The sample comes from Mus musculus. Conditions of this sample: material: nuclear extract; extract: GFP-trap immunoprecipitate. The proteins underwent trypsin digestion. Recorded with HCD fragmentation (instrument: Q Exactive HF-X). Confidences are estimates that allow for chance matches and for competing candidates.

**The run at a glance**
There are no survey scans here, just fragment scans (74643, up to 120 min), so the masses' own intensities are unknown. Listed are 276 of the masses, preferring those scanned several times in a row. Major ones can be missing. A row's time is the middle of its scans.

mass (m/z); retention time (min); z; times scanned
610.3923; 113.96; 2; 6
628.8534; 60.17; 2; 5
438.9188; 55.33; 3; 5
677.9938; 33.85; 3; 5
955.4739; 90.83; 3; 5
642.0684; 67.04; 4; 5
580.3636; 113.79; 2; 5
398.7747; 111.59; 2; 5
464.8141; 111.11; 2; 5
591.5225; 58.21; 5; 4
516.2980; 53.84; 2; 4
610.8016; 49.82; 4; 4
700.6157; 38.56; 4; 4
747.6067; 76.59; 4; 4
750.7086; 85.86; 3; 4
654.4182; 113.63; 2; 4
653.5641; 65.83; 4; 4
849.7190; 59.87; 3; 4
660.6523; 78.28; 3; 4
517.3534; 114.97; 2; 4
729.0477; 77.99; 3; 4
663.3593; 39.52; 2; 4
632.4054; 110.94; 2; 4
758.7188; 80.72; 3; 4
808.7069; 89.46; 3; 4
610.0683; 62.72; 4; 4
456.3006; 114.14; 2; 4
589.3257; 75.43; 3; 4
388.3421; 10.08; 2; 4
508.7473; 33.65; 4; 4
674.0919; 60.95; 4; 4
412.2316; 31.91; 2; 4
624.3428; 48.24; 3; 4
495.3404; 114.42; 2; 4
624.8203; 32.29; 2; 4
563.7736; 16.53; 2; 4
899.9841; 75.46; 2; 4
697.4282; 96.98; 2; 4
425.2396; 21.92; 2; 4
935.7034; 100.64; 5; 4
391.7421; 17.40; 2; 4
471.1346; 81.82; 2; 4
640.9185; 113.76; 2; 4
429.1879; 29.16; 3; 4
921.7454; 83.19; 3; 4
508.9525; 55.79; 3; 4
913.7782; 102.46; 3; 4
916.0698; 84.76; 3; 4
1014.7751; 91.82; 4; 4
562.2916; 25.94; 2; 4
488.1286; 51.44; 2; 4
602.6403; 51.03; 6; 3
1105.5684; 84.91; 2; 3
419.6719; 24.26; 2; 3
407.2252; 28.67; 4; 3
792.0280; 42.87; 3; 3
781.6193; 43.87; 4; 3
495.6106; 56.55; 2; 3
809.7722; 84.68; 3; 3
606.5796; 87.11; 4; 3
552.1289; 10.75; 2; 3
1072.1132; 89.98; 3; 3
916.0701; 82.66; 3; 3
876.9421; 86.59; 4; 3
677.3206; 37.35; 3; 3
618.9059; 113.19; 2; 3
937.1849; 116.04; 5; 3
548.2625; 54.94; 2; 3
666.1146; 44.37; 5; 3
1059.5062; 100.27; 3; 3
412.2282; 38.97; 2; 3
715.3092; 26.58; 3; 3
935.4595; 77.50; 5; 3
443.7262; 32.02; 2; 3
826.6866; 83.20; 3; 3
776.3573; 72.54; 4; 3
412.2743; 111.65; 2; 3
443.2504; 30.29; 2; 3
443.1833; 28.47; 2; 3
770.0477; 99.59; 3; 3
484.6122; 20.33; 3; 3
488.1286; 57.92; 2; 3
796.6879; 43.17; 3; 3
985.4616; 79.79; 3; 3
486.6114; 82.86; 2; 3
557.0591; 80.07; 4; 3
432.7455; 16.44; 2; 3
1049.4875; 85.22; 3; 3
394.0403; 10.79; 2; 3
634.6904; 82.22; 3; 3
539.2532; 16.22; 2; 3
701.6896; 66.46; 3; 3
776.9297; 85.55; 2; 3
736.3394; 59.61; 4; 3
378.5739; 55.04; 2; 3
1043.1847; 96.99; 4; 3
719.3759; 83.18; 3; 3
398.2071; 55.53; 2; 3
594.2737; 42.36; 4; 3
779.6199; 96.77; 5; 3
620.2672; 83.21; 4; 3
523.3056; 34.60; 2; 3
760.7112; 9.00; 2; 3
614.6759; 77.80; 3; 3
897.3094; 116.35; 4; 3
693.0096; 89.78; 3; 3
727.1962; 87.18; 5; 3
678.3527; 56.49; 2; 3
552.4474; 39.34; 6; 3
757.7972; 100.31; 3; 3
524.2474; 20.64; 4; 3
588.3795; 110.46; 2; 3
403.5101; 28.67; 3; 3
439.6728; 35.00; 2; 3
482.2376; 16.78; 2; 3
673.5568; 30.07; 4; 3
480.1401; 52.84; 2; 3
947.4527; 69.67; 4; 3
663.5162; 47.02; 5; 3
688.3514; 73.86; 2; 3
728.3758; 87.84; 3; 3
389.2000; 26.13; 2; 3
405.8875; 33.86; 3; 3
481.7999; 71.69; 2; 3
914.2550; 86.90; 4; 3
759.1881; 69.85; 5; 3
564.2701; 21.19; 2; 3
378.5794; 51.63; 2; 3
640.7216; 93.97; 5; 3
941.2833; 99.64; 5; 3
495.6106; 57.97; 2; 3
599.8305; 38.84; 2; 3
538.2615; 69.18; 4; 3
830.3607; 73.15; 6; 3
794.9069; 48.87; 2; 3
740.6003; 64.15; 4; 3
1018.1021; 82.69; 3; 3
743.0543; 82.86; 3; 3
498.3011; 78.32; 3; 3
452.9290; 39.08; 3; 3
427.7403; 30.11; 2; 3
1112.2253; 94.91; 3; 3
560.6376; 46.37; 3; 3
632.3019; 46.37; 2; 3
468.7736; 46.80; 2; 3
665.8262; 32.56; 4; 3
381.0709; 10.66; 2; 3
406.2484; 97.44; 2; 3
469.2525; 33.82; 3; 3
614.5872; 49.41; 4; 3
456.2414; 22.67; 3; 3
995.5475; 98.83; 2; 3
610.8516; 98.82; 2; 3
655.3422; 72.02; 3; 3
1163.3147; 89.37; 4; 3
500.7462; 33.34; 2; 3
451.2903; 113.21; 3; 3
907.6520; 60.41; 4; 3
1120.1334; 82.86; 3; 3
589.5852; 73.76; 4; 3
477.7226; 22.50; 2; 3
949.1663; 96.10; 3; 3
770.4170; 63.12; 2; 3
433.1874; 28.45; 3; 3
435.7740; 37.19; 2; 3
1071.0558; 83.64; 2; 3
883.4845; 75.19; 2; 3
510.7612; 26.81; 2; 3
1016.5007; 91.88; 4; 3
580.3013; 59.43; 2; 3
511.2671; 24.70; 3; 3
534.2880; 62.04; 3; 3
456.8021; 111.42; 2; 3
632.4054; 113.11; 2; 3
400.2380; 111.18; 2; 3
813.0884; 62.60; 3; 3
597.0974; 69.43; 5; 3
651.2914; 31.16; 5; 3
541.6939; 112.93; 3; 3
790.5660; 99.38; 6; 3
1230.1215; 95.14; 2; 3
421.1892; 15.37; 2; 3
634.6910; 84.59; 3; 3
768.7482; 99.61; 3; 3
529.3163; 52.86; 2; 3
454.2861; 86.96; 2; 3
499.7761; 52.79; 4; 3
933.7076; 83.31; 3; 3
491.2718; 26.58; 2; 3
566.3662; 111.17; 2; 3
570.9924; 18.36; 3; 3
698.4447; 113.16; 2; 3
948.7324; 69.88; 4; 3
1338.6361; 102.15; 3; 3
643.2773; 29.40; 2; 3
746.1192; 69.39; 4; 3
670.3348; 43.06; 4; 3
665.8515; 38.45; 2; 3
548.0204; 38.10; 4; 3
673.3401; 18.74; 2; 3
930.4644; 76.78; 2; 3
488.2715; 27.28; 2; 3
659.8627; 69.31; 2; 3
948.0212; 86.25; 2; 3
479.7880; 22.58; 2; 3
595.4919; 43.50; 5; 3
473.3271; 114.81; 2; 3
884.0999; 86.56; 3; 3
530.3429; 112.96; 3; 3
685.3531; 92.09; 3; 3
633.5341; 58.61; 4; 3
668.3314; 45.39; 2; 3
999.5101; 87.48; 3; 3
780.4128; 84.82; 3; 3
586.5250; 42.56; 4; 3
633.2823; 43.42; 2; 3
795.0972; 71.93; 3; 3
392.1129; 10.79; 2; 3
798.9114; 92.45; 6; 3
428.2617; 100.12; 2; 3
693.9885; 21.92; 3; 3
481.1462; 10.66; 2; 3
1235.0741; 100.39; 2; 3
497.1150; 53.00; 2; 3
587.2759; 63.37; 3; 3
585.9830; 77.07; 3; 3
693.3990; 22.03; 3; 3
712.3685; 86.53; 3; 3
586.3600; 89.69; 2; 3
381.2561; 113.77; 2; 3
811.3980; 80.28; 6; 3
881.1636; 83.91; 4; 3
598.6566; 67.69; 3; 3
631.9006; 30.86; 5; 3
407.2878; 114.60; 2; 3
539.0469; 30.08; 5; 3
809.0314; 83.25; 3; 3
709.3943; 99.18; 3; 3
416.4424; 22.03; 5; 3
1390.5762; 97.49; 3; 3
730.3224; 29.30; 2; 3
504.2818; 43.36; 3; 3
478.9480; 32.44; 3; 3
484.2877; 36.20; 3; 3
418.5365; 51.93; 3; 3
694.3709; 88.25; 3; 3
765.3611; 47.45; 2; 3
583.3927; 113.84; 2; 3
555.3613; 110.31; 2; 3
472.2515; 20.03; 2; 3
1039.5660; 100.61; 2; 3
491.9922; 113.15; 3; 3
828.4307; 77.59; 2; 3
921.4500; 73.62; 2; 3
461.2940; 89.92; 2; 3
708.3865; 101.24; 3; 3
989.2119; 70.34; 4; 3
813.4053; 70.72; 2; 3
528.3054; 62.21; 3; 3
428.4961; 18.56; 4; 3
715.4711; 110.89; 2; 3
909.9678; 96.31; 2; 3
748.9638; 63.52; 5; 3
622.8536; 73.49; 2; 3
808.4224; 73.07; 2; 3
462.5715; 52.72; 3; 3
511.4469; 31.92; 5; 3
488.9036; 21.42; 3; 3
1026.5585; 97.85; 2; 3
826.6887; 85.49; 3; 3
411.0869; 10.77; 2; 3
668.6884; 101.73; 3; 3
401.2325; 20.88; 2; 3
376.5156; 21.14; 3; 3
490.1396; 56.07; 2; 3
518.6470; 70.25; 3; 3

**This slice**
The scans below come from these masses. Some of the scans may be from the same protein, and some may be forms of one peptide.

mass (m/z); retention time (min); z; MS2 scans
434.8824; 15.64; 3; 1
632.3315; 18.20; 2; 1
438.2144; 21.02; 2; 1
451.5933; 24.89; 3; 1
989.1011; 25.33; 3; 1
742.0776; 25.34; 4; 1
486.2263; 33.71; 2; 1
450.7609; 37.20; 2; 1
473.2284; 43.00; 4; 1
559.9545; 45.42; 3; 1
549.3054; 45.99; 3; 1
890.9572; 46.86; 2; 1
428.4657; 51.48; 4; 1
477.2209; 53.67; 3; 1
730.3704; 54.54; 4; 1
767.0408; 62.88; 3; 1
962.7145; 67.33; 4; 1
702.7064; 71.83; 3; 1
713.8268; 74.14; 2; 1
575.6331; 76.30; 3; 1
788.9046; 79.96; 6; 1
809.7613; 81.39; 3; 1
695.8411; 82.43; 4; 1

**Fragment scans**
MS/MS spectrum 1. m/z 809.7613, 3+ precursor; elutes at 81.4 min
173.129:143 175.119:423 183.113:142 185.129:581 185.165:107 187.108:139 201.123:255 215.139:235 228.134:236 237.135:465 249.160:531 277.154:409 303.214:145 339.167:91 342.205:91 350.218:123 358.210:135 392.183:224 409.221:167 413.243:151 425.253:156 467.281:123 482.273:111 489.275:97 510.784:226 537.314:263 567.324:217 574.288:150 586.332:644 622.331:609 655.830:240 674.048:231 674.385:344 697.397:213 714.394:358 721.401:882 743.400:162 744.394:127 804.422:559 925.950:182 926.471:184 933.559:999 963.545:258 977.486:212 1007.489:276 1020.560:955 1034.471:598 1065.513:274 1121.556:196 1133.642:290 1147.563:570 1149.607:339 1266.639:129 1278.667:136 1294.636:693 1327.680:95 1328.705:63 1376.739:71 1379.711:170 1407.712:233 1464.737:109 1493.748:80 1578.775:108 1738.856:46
Proposed peptide: YEDLRLEDLFIGNKVNVFSR
ID confidence: high, 99%
Protein: Nucleoside diphosphate kinase homolog 7 (Nme7, Q9QXL8)
Peak annotations:
- 175.119: y1
- 409.221: y3
- 622.331: y5
- 721.401: y6
- 425.253: y7^2
- 963.545: y8
- 482.273: y8^2
- 1020.560: y9
- 510.784: y9^2
- 1133.642: y10
- 567.324: y10^2
- 697.397: y12^2
- 674.048: y17^3
- 339.167: b5^2
- 1034.471: b8
- 1147.563: b9
- 574.288: b9^2
- 1294.636: b10
- 1407.712: b11
- 1464.737: b12
- 1578.775: b13
- 1266.639: a10
- 489.275: int(DLFI)
- 674.385: y17^3 isotope

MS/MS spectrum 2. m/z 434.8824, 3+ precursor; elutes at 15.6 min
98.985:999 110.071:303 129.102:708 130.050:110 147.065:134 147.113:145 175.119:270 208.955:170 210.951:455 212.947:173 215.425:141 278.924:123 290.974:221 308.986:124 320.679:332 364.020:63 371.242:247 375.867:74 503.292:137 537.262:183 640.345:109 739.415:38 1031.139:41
Proposed peptide: unknown

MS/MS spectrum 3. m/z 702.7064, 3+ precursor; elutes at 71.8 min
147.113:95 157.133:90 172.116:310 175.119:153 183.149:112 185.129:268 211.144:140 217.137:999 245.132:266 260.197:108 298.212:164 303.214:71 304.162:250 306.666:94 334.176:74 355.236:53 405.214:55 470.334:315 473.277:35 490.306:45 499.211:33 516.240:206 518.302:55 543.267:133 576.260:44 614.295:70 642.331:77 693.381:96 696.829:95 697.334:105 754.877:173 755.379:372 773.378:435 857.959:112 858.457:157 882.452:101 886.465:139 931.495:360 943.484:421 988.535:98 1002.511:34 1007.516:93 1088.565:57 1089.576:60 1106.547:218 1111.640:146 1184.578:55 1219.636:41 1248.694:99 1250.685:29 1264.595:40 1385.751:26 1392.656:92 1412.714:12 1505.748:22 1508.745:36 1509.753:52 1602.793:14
Proposed peptide: MLFESIHHGLDDIQPLIK
ID confidence: high, 99%
Protein: tRNA (guanine(27)-N(2))-dimethyltransferase (Trmt1l, A2RSY6)
Peak annotations:
- 147.113: y1
- 260.197: y2
- 470.334: y4
- 1111.640: y10
- 1248.694: y11
- 1385.751: y12
- 693.381: y12^2
- 857.959: y15^2
- 931.495: y16^2
- 245.132: b2
- 217.137: a2
- 858.457: y15^2 isotope

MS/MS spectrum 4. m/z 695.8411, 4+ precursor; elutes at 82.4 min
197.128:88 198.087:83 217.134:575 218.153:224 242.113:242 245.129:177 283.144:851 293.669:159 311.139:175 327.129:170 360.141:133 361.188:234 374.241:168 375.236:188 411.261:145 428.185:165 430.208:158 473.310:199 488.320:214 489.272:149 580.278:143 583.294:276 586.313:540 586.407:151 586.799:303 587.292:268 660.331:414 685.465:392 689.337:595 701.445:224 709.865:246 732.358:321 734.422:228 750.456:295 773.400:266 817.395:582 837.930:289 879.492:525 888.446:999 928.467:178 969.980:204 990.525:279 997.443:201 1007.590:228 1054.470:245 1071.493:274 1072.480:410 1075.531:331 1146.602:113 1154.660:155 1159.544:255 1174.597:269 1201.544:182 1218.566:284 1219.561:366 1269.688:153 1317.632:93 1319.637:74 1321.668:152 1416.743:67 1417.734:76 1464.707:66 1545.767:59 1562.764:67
Proposed peptide: SGPFGQIFRPDNFVFGQS(-h2o)GAGNNWAK
ID confidence: low, 40%
Protein: Tubulin beta-5 chain (Tubb5, P99024) (or a close relative), if the peptide is right
Peak annotations:
- 218.153: y2
- 689.337: y6
- 817.395: y8
- 1071.493: y11
- 1218.566: y12
- 1317.632: y13
- 1464.707: y14
- 242.113: b3
- 990.525: b9
- 732.358: b13^2
- 1562.764: b14
- 997.443: y10-NH3
- 1054.470: y11-NH3
- 1201.544: y12-NH3
- 1159.544: y21-NH3^2
- 1545.767: b14-NH3
- 198.087: int(S(-h2o)GA)
- 327.129: int(PDN)
- 361.188: int(NFV)
- 430.208: int(PFGQ)
- 1219.561: y12 isotope

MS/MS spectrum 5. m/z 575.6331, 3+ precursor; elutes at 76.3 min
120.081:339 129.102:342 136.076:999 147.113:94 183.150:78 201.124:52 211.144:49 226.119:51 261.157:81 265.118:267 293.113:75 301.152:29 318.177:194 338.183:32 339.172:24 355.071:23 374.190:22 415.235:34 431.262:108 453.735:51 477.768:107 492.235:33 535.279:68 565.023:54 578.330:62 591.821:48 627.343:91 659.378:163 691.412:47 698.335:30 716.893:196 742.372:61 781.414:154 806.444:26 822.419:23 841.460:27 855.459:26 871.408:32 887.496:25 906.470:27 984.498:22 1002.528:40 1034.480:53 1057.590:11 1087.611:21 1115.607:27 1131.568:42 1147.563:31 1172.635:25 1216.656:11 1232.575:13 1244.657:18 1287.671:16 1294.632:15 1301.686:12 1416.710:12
Relative to scan 1, this peptide measures about 702.38 Da lighter. Recurring here: scan 1's b8, b9 and b10. Moved by the same mass: scan 1's y8 to 261.157 (y2 here), y9 to 318.177 (y3 here), y10 to 431.262 (y4 here).
Proposed peptide: YEDLRLEDLFIGNK
ID confidence: high, 99%
Protein: Nucleoside diphosphate kinase homolog 7 (Nme7, Q9QXL8)
Peak annotations:
- 147.113: y1
- 261.157: y2
- 318.177: y3
- 431.262: y4
- 578.330: y5
- 691.412: y6
- 806.444: y7
- 659.378: y11^2
- 716.893: y12^2
- 781.414: y13^2
- 293.113: b2
- 1034.480: b8
- 1147.563: b9
- 1294.632: b10
- 129.102: y1-H2O
- 301.152: y3-NH3
- 265.118: a2
- 120.081: imm. F
- 136.076: imm. Y

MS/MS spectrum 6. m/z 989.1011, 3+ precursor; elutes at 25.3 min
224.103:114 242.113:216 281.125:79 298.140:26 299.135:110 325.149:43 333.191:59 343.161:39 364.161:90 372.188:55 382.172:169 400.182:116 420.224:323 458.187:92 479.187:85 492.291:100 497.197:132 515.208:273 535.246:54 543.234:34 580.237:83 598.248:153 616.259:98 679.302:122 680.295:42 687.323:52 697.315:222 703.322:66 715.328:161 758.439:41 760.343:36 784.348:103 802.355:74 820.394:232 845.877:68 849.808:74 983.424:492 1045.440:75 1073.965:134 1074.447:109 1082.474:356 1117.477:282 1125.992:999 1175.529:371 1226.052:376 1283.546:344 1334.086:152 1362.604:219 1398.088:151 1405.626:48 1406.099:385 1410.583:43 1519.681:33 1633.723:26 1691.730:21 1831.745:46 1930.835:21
Proposed peptide: GPSGTDTVSGQSNSGNNGNNGKDREDSWK
ID confidence: high, 99%
Protein: Trinucleotide repeat-containing gene 6B protein (Tnrc6b, Q8BKI2)
Peak annotations:
- 333.191: y2
- 420.224: y3
- 535.246: y4
- 820.394: y6
- 1405.626: y12
- 703.322: y12^2
- 1519.681: y13
- 760.343: y13^2
- 1633.723: y14
- 845.877: y15^2
- 1082.474: y20^2
- 1125.992: y21^2
- 1175.529: y22^2
- 1226.052: y23^2
- 1283.546: y24^2
- 1334.086: y25^2
- 1362.604: y26^2
- 1406.099: y27^2
- 242.113: b3
- 299.135: b4
- 400.182: b5
- 515.208: b6
- 616.259: b7
- 715.328: b8
- 802.355: b9
- 1045.440: y19-NH3^2
- 1073.965: y20-NH3^2
- 1117.477: y21-NH3^2
- 224.103: b3-H2O
- 281.125: b4-H2O
- 382.172: b5-H2O
- 497.197: b6-H2O
- 598.248: b7-H2O
- 697.315: b8-H2O
- 784.348: b9-H2O
- 372.188: a5
- 983.424: parent-NH3^3
- 343.161: int(PSGT)
- 458.187: int(PSGTD)

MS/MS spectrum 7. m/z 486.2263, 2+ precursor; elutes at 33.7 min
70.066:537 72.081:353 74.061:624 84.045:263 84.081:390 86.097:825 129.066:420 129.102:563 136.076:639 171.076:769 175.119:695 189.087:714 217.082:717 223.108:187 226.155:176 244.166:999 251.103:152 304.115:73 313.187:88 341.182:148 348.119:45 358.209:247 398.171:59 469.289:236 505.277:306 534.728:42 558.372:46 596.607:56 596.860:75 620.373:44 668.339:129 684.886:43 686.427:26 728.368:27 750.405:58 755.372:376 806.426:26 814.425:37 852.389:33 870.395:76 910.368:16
Proposed peptide: TDSYFNPK
ID confidence: high, 99%
Protein: tRNA (guanine(27)-N(2))-dimethyltransferase (Trmt1l, A2RSY6)
Peak annotations:
- 244.166: y2
- 358.209: y3
- 505.277: y4
- 668.339: y5
- 755.372: y6
- 870.395: y7
- 217.082: b2
- 304.115: b3
- 129.102: y1-H2O
- 226.155: y2-H2O
- 341.182: y3-NH3
- 852.389: y7-H2O
- 74.061: a1
- 189.087: a2
- 223.108: int(SY-CO)
- 251.103: int(SY)
- 398.171: int(SYF)
- 70.066: imm. P
- 84.081: imm. K-NH3
- 136.076: imm. Y

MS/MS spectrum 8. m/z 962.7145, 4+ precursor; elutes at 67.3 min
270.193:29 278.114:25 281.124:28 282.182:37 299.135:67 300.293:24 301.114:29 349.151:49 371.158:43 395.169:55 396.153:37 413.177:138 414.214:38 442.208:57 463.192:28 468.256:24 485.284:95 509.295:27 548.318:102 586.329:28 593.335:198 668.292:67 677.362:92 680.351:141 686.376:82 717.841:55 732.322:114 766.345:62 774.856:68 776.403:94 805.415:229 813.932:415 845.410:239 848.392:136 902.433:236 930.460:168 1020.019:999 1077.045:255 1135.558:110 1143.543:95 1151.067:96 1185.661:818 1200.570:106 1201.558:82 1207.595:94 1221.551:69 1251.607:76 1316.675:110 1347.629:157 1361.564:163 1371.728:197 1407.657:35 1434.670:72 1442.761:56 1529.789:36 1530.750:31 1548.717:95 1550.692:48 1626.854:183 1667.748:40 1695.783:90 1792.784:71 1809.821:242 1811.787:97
Proposed peptide: STSGQDRIGPGSGFSNFNPNSNPSAWPALVQEGTSRK
ID confidence: high, 99%
Protein: Trinucleotide repeat-containing gene 6B protein (Tnrc6b, Q8BKI2)
Peak annotations:
- 548.318: y5
- 677.362: y6
- 805.415: y7
- 509.295: y9^2
- 1185.661: y11
- 593.335: y11^2
- 1371.728: y12
- 686.376: y12^2
- 1442.761: y13
- 1529.789: y14
- 1626.854: y15
- 813.932: y15^2
- 1020.019: y19^2
- 680.351: y19^3
- 1077.045: y20^2
- 1207.595: y22^2
- 732.322: b7
- 845.410: b8
- 902.433: b9
- 1143.543: b12
- 1200.570: b13
- 1347.629: b14
- 1434.670: b15
- 717.841: b15^2
- 1548.717: b16
- 774.856: b16^2
- 1695.783: b17
- 848.392: b17^2
- 1809.821: b18
- 766.345: b16-NH3^2
- 1792.784: b18-NH3
- 1407.657: b28-NH3^2
- 270.193: int(RI)
- 281.124: int(PNS-H2O)
- 282.182: int(PAL)
- 299.135: int(PNS)
- 301.114: int(GQD)
- 349.151: int(FSN)
- 413.177: int(NPNS)
- 442.208: int(PSAW)
- 463.192: int(SNFN)

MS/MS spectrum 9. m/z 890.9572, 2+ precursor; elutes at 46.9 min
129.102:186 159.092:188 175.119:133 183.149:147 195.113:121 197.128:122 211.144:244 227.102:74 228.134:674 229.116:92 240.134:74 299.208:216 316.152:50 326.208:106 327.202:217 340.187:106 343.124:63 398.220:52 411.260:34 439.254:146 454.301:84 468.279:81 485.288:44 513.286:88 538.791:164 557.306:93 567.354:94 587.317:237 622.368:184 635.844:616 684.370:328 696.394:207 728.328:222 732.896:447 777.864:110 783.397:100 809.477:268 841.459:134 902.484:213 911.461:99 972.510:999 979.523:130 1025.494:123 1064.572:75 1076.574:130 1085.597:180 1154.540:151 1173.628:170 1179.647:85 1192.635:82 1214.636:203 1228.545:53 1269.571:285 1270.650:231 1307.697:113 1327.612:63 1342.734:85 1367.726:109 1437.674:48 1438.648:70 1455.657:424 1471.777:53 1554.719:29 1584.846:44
Proposed peptide: LDSSAGASLSSDHVKPLP
ID confidence: fairly high, 90%
Protein: Pyrroline-5-carboxylate reductase 1, mitochondrial (Pycr1, Q922W5)
Peak annotations:
- 326.208: y3
- 454.301: y4
- 979.523: y9
- 1179.647: y11
- 1307.697: y13
- 229.116: b2
- 316.152: b3
- 1228.545: b13
- 1327.612: b14
- 211.144: y2-H2O

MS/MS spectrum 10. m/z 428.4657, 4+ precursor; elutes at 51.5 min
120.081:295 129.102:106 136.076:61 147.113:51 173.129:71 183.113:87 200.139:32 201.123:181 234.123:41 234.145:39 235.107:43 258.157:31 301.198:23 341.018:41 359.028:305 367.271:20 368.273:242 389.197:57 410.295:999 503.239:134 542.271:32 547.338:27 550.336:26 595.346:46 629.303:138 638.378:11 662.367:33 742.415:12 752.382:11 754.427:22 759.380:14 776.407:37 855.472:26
Proposed peptide: RTMNLGDFNDIMRK
ID confidence: high, 99%
Protein: Trinucleotide repeat-containing gene 6B protein (Tnrc6b, Q8BKI2)
Peak annotations:
- 147.113: y1
- 547.338: y4
- 662.367: y5
- 776.407: y6
- 258.157: b2
- 389.197: b3
- 503.239: b4
- 129.102: y1-H2O
- 759.380: y6-NH3
- 120.081: imm. F

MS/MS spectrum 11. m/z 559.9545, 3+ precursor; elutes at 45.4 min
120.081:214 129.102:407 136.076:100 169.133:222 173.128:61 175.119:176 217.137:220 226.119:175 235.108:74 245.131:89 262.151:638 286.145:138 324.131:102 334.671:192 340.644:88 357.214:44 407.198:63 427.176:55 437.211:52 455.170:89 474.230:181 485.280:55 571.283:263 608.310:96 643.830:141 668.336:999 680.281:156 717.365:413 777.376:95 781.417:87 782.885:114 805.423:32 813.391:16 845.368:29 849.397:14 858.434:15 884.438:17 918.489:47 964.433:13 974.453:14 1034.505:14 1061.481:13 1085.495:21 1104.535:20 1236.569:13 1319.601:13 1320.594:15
Proposed peptide: IMFALSNAAGREQNR
ID confidence: fairly high, 90%
Protein: Ubiquitin carboxyl-terminal hydrolase 54 (Usp54, Q8BL06)
Peak annotations:
- 175.119: y1
- 608.310: y11^2
- 643.830: y12^2
- 717.365: y13^2
- 782.885: y14^2
- 245.131: b2
- 813.391: y7-NH3
- 407.198: y7-NH3^2
- 884.438: y8-NH3
- 217.137: a2
- 120.081: imm. F
Likely interfering peptide: LKDFGSEPQMADHLPPPDSR, 4+, precursor 560.02. Ions: y2 262.151, b3 357.214, y4 474.230, y5 571.283, y6 668.336, b7 777.376, y7 781.417, y10 1104.535

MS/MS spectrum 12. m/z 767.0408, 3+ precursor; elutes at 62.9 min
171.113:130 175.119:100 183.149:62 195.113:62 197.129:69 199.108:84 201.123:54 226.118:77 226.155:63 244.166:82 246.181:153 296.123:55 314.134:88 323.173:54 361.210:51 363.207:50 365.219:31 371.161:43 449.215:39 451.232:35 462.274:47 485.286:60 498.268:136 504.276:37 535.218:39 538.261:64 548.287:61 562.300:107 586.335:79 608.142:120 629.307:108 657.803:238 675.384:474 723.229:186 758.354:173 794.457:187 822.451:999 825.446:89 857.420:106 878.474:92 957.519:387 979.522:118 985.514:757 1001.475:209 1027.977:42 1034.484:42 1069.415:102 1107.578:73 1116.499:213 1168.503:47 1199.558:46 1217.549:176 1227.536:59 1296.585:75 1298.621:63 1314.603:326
Proposed peptide: RYELLFYPTDGSVEMHDVK
ID confidence: high, 99%
Protein: Nucleoside diphosphate kinase homolog 7 (Nme7, Q9QXL8)
Peak annotations:
- 246.181: y2
- 361.210: y3
- 498.268: y4
- 629.307: y5
- 758.354: y6
- 857.420: y7
- 1001.475: y9
- 1116.499: y10
- 1217.549: y11
- 1314.603: y12
- 657.803: y12^2
- 449.215: b3
- 562.300: b4
- 675.384: b5
- 822.451: b6
- 985.514: b7
- 1296.585: y12-H2O
- 794.457: a6
- 957.519: a7
- 171.113: int(PT-CO)
- 199.108: int(PT)
- 296.123: int(PTD-H2O)
- 314.134: int(PTD)

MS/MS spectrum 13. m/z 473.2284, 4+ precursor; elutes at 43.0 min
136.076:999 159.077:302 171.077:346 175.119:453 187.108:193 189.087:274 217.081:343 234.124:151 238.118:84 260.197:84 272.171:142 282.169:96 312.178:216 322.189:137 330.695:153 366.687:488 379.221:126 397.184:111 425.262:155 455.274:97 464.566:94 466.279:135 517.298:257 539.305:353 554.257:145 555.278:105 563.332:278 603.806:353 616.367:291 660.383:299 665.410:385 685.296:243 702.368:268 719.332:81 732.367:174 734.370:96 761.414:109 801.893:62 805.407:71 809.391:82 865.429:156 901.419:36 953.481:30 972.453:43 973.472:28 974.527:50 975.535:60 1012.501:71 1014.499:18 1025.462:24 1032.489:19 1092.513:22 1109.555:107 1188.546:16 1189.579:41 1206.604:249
Proposed peptide: TDASTAHPPFYYNIHR
ID confidence: high, 99%
Protein: tRNA (guanine(27)-N(2))-dimethyltransferase (Trmt1l, A2RSY6)
Peak annotations:
- 175.119: y1
- 312.178: y2
- 425.262: y3
- 539.305: y4
- 702.368: y5
- 865.429: y6
- 1012.501: y7
- 1109.555: y8
- 555.278: y8^2
- 1206.604: y9
- 603.806: y9^2
- 801.893: y13^2
- 217.081: b2
- 1025.462: b10
- 1189.579: y9-NH3
- 189.087: a2
- 159.077: int(AS)
- 397.184: int(STAH)
- 554.257: int(YYNI)
- 685.296: int(PFYYN)
- 136.076: imm. Y

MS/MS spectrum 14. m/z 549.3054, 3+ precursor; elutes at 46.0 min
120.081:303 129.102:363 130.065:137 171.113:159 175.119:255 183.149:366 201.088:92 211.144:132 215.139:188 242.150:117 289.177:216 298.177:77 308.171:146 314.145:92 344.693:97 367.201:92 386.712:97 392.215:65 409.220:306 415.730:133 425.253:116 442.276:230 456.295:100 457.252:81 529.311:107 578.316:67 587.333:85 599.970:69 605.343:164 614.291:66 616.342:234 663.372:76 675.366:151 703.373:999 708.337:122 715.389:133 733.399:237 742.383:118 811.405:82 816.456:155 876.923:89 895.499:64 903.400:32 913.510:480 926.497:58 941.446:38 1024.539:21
Proposed peptide: GLHTPVQPLSSSPGLR
ID confidence: high, 99%
Protein: Trinucleotide repeat-containing gene 6B protein (Tnrc6b, Q8BKI2)
Peak annotations:
- 175.119: y1
- 442.276: y4
- 529.311: y5
- 616.342: y6
- 703.373: y7
- 816.456: y8
- 913.510: y9
- 171.113: b2
- 308.171: b3
- 409.220: b4
- 605.343: b6
- 733.399: b7
- 367.201: b7^2
- 415.730: b8^2
- 425.253: y4-NH3
- 895.499: y9-H2O
- 1024.539: y10-NH3
- 587.333: b6-H2O
- 715.389: b7-H2O
- 183.149: int(PL-CO)
- 211.144: int(PL)
- 298.177: int(TPV)

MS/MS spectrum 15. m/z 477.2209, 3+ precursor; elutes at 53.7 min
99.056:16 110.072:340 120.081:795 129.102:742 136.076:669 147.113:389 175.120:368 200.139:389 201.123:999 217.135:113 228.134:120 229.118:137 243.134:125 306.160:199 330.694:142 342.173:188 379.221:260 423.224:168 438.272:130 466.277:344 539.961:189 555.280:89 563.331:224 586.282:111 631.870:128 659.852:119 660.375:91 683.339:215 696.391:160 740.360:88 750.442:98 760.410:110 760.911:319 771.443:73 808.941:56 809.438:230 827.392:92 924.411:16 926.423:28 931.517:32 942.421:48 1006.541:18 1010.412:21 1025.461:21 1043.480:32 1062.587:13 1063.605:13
Proposed peptide: DLGTTDSGPYFEK
ID confidence: high, 99%
Protein: Trinucleotide repeat-containing gene 6B protein (Tnrc6b, Q8BKI2)
Peak annotations:
- 147.113: y1
- 423.224: y3
- 586.282: y4
- 683.339: y5
- 342.173: y5^2
- 740.360: y6
- 827.392: y7
- 942.421: y8
- 229.118: b2
- 129.102: y1-H2O
- 924.411: y8-H2O
- 1025.461: y9-H2O
- 201.123: a2
- 120.081: imm. F
- 136.076: imm. Y

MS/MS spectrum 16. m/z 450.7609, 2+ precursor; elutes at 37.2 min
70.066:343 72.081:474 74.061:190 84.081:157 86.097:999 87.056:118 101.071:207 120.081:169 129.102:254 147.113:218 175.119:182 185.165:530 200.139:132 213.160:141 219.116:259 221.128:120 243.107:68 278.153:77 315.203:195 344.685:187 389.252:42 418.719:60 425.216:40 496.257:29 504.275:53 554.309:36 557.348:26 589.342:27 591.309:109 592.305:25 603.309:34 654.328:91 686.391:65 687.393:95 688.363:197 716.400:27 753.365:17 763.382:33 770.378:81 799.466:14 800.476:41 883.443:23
Proposed peptide: VLPSDTLR
ID confidence: high, 99%
Protein: Ubiquitin carboxyl-terminal hydrolase 54 (Usp54, Q8BL06)
Peak annotations:
- 175.119: y1
- 389.252: y3
- 504.275: y4
- 591.309: y5
- 688.363: y6
- 344.685: y6^2
- 213.160: b2
- 185.165: a2
- 70.066: imm. P
- 72.081: imm. V
- 74.061: imm. T
- 86.097: imm. L/I

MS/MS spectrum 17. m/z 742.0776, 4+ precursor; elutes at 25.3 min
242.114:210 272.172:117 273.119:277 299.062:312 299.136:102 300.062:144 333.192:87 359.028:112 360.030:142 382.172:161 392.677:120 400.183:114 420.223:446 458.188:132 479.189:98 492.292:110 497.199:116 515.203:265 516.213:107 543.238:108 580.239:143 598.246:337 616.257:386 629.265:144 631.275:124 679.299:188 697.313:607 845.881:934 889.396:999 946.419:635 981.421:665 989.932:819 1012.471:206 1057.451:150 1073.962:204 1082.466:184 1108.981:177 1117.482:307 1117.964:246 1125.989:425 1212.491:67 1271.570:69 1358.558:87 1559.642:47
Same neutral mass as scan 6, in a different charge state and at about the same time. Recurring here: that scan's b4, b5, b7, y2, y3, y15^2, y20^2 and y21^2.
Proposed peptide: GPSGTDTVSGQSNSGNNGNNGKDREDSWK
ID confidence: fairly high, 90%
Protein: Trinucleotide repeat-containing gene 6B protein (Tnrc6b, Q8BKI2)
Peak annotations:
- 333.192: y2
- 420.223: y3
- 845.881: y15^2
- 889.396: y16^2
- 946.419: y17^2
- 631.275: y17^3
- 989.932: y18^2
- 1082.466: y20^2
- 1125.989: y21^2
- 242.114: b3
- 299.136: b4
- 400.183: b5
- 616.257: b7
- 981.421: y18-NH3^2
- 1073.962: y20-NH3^2
- 1117.482: y21-NH3^2
- 382.172: b5-H2O
- 497.199: b6-H2O
- 598.246: b7-H2O
- 697.313: b8-H2O
- 1057.451: b12-NH3
- 273.119: int(SGQ)
- 458.188: int(PSGTD)

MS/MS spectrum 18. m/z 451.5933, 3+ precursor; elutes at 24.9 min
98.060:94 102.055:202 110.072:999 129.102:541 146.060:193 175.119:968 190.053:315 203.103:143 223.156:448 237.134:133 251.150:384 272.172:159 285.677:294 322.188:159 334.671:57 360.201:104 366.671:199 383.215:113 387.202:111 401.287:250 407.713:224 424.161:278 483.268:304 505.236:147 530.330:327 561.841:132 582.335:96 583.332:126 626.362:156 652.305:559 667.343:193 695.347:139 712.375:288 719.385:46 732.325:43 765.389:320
Proposed peptide: TERPPNKEILR
ID confidence: high, 99%
Protein: Tyrosine-protein kinase BAZ1B (Baz1b, Q9Z277)
Peak annotations:
- 175.119: y1
- 401.287: y3
- 530.330: y4
- 561.841: y9^2
- 626.362: y10^2
- 387.202: b3
- 695.347: b6
- 203.103: a2
- 102.055: imm. E

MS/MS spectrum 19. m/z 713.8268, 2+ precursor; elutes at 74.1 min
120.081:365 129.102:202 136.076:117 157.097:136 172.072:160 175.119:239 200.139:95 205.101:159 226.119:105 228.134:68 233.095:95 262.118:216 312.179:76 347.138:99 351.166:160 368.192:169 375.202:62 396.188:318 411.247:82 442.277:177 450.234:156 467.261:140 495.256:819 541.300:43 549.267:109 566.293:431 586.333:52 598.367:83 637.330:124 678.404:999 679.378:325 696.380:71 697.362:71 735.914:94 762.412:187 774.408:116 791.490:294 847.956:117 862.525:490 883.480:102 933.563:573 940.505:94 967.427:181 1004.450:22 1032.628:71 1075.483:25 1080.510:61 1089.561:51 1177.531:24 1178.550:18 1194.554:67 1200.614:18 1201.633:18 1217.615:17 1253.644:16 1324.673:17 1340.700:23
Proposed peptide: TMNLGDFNDIMR
ID confidence: fairly high, 90%
Protein: Trinucleotide repeat-containing gene 6B protein (Tnrc6b, Q8BKI2)
Peak annotations:
- 175.119: y1
- 967.427: y8
- 1080.510: y9
- 1194.554: y10
- 233.095: b2
- 347.138: b3
- 1177.531: y10-NH3
- 205.101: a2
- 120.081: imm. F

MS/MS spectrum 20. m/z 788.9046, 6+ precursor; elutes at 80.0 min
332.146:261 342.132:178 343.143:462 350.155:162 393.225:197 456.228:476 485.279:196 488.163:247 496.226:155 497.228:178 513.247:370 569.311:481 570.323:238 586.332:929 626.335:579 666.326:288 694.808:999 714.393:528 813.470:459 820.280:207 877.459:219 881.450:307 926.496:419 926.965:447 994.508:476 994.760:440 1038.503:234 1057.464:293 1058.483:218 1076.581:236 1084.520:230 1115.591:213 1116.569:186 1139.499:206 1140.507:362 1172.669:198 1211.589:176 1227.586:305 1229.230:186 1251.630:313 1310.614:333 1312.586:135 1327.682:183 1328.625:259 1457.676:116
Proposed peptide: none found

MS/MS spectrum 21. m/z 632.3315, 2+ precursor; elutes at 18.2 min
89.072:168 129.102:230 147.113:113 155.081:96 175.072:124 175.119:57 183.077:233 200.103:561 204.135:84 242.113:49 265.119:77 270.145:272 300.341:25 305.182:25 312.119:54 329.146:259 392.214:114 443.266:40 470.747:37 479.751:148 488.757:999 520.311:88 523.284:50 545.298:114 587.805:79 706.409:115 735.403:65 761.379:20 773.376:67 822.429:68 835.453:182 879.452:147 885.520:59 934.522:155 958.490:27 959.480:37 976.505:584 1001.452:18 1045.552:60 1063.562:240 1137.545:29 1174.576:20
Proposed peptide: SSLPGSTTSNKGK
ID confidence: high, 99%
Protein: Trinucleotide repeat-containing gene 6B protein (Tnrc6b, Q8BKI2)
Peak annotations:
- 147.113: y1
- 204.135: y2
- 735.403: y7
- 822.429: y8
- 879.452: y9
- 976.505: y10
- 488.757: y10^2
- 545.298: y11^2
- 175.072: b2
- 129.102: y1-H2O
- 958.490: y10-H2O
- 959.480: y10-NH3
- 479.751: y10-H2O^2
- 270.145: b3-H2O
- 155.081: int(PG)
- 242.113: int(PGS)

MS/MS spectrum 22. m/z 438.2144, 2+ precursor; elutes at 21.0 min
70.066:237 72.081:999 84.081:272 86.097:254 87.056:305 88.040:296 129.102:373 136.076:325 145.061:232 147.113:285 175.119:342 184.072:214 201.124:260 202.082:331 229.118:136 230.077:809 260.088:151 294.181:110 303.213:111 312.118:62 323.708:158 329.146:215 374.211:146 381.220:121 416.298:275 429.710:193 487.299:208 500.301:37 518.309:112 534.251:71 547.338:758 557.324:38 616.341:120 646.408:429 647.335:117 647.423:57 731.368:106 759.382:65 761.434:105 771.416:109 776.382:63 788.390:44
Proposed peptide: SGDELQAR
ID confidence: high, 99%
Protein: Ubiquitin carboxyl-terminal hydrolase 36 (Usp36, B1AQJ2)
Peak annotations:
- 175.119: y1
- 374.211: y3
- 487.299: y4
- 616.341: y5
- 731.368: y6
- 788.390: y7
- 145.061: b2
- 260.088: b3
- 86.097: imm. L/I
- 88.040: imm. D
Likely interfering peptide: NDVMIRK, 2+, precursor 438.24. Ions: y1 147.113, b2 230.077, y2 303.213, b3 329.146, y3 416.298, y4 547.338, y5 646.408, y6 761.434

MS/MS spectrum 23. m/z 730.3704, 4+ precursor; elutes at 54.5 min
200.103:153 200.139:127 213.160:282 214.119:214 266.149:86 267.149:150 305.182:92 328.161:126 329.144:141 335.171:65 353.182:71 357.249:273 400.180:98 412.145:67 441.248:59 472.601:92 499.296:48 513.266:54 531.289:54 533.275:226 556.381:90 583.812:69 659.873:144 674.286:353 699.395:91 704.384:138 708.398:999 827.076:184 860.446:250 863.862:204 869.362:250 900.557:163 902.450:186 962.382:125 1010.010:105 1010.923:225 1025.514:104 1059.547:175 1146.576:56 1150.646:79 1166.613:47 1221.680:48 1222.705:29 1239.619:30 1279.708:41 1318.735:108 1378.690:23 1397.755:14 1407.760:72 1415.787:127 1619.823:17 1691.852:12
Proposed peptide: NVNLWDKNSQGGPAPREPNLPTPMTGK
ID confidence: fairly high, 90%
Protein: Trinucleotide repeat-containing gene 6B protein (Tnrc6b, Q8BKI2)
Peak annotations:
- 305.182: y3
- 533.275: y5
- 860.446: y17^2
- 1146.576: y22^2
- 1239.619: y23^2
- 902.450: y25^3
- 214.119: b2
- 328.161: b3
- 441.248: b4
Likely interfering peptide: VLAQEAPDPREKENTPTILQPPASYSGTVAKPLK, 5+, precursor 730.00. Ions: b2 213.160, y3 357.249, y5 556.381, y9 900.557, y11 1150.646, y12 1221.680, y13 1318.735, y14 1415.787

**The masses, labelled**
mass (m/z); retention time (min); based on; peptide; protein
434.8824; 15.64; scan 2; not assigned; -
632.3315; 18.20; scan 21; SSLPGSTTSNKGK; Tnrc6b
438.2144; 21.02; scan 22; SGDELQAR; Usp36
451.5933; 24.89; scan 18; TERPPNKEILR; Baz1b
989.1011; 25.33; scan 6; GPSGTDTVSGQSNSGNNGNNGKDREDSWK; Tnrc6b
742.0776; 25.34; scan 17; GPSGTDTVSGQSNSGNNGNNGKDREDSWK; Tnrc6b
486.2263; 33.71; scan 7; TDSYFNPK; Trmt1l
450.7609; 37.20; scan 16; VLPSDTLR; Usp54
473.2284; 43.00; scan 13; TDASTAHPPFYYNIHR; Trmt1l
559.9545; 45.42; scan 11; IMFALSNAAGREQNR; Usp54
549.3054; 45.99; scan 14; GLHTPVQPLSSSPGLR; Tnrc6b
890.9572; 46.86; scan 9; LDSSAGASLSSDHVKPLP; Pycr1
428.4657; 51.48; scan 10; RTMNLGDFNDIMRK; Tnrc6b
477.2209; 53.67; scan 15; DLGTTDSGPYFEK; Tnrc6b
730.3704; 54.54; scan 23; NVNLWDKNSQGGPAPREPNLPTPMTGK; Tnrc6b
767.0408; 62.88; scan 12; RYELLFYPTDGSVEMHDVK; Nme7
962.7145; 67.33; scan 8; STSGQDRIGPGSGFSNFNPNSNPSAWPALVQEGTSRK; Tnrc6b
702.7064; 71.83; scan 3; MLFESIHHGLDDIQPLIK; Trmt1l
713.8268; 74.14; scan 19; TMNLGDFNDIMR; Tnrc6b
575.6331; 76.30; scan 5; YEDLRLEDLFIGNK; Nme7
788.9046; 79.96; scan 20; not assigned; -
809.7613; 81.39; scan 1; YEDLRLEDLFIGNKVNVFSR; Nme7
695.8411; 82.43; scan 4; SGPFGQIFRPDNFVFGQS(-h2o)GAGNNWAK (only a guess); Tubb5 (or a close relative), if the peptide is right

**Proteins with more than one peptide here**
- Scans 1, 5 and 12: 3 peptides of Nucleoside diphosphate kinase homolog 7 (Nme7, Q9QXL8). These scans cover residues 42-60 and 71-90 of its 395 residues.
- Scans 3, 7 and 13: 3 peptides of tRNA (guanine(27)-N(2))-dimethyltransferase (Trmt1l, A2RSY6). These scans cover residues 245-252, 539-556 and 620-635 of its 728 residues.
- Scans 6, 8, 10, 14, 15, 17, 19, 21 and 23: 8 peptides of Trinucleotide repeat-containing gene 6B protein (Tnrc6b, Q8BKI2). These scans cover residues 266-278, 323-359, 467-495, 940-966, 1130-1143, 1155-1167 and 1183-1198 of its 1810 residues.
- Scans 11 and 16: 2 peptides of Ubiquitin carboxyl-terminal hydrolase 54 (Usp54, Q8BL06). These scans cover residues 93-100 and 1565-1579 of its 1588 residues.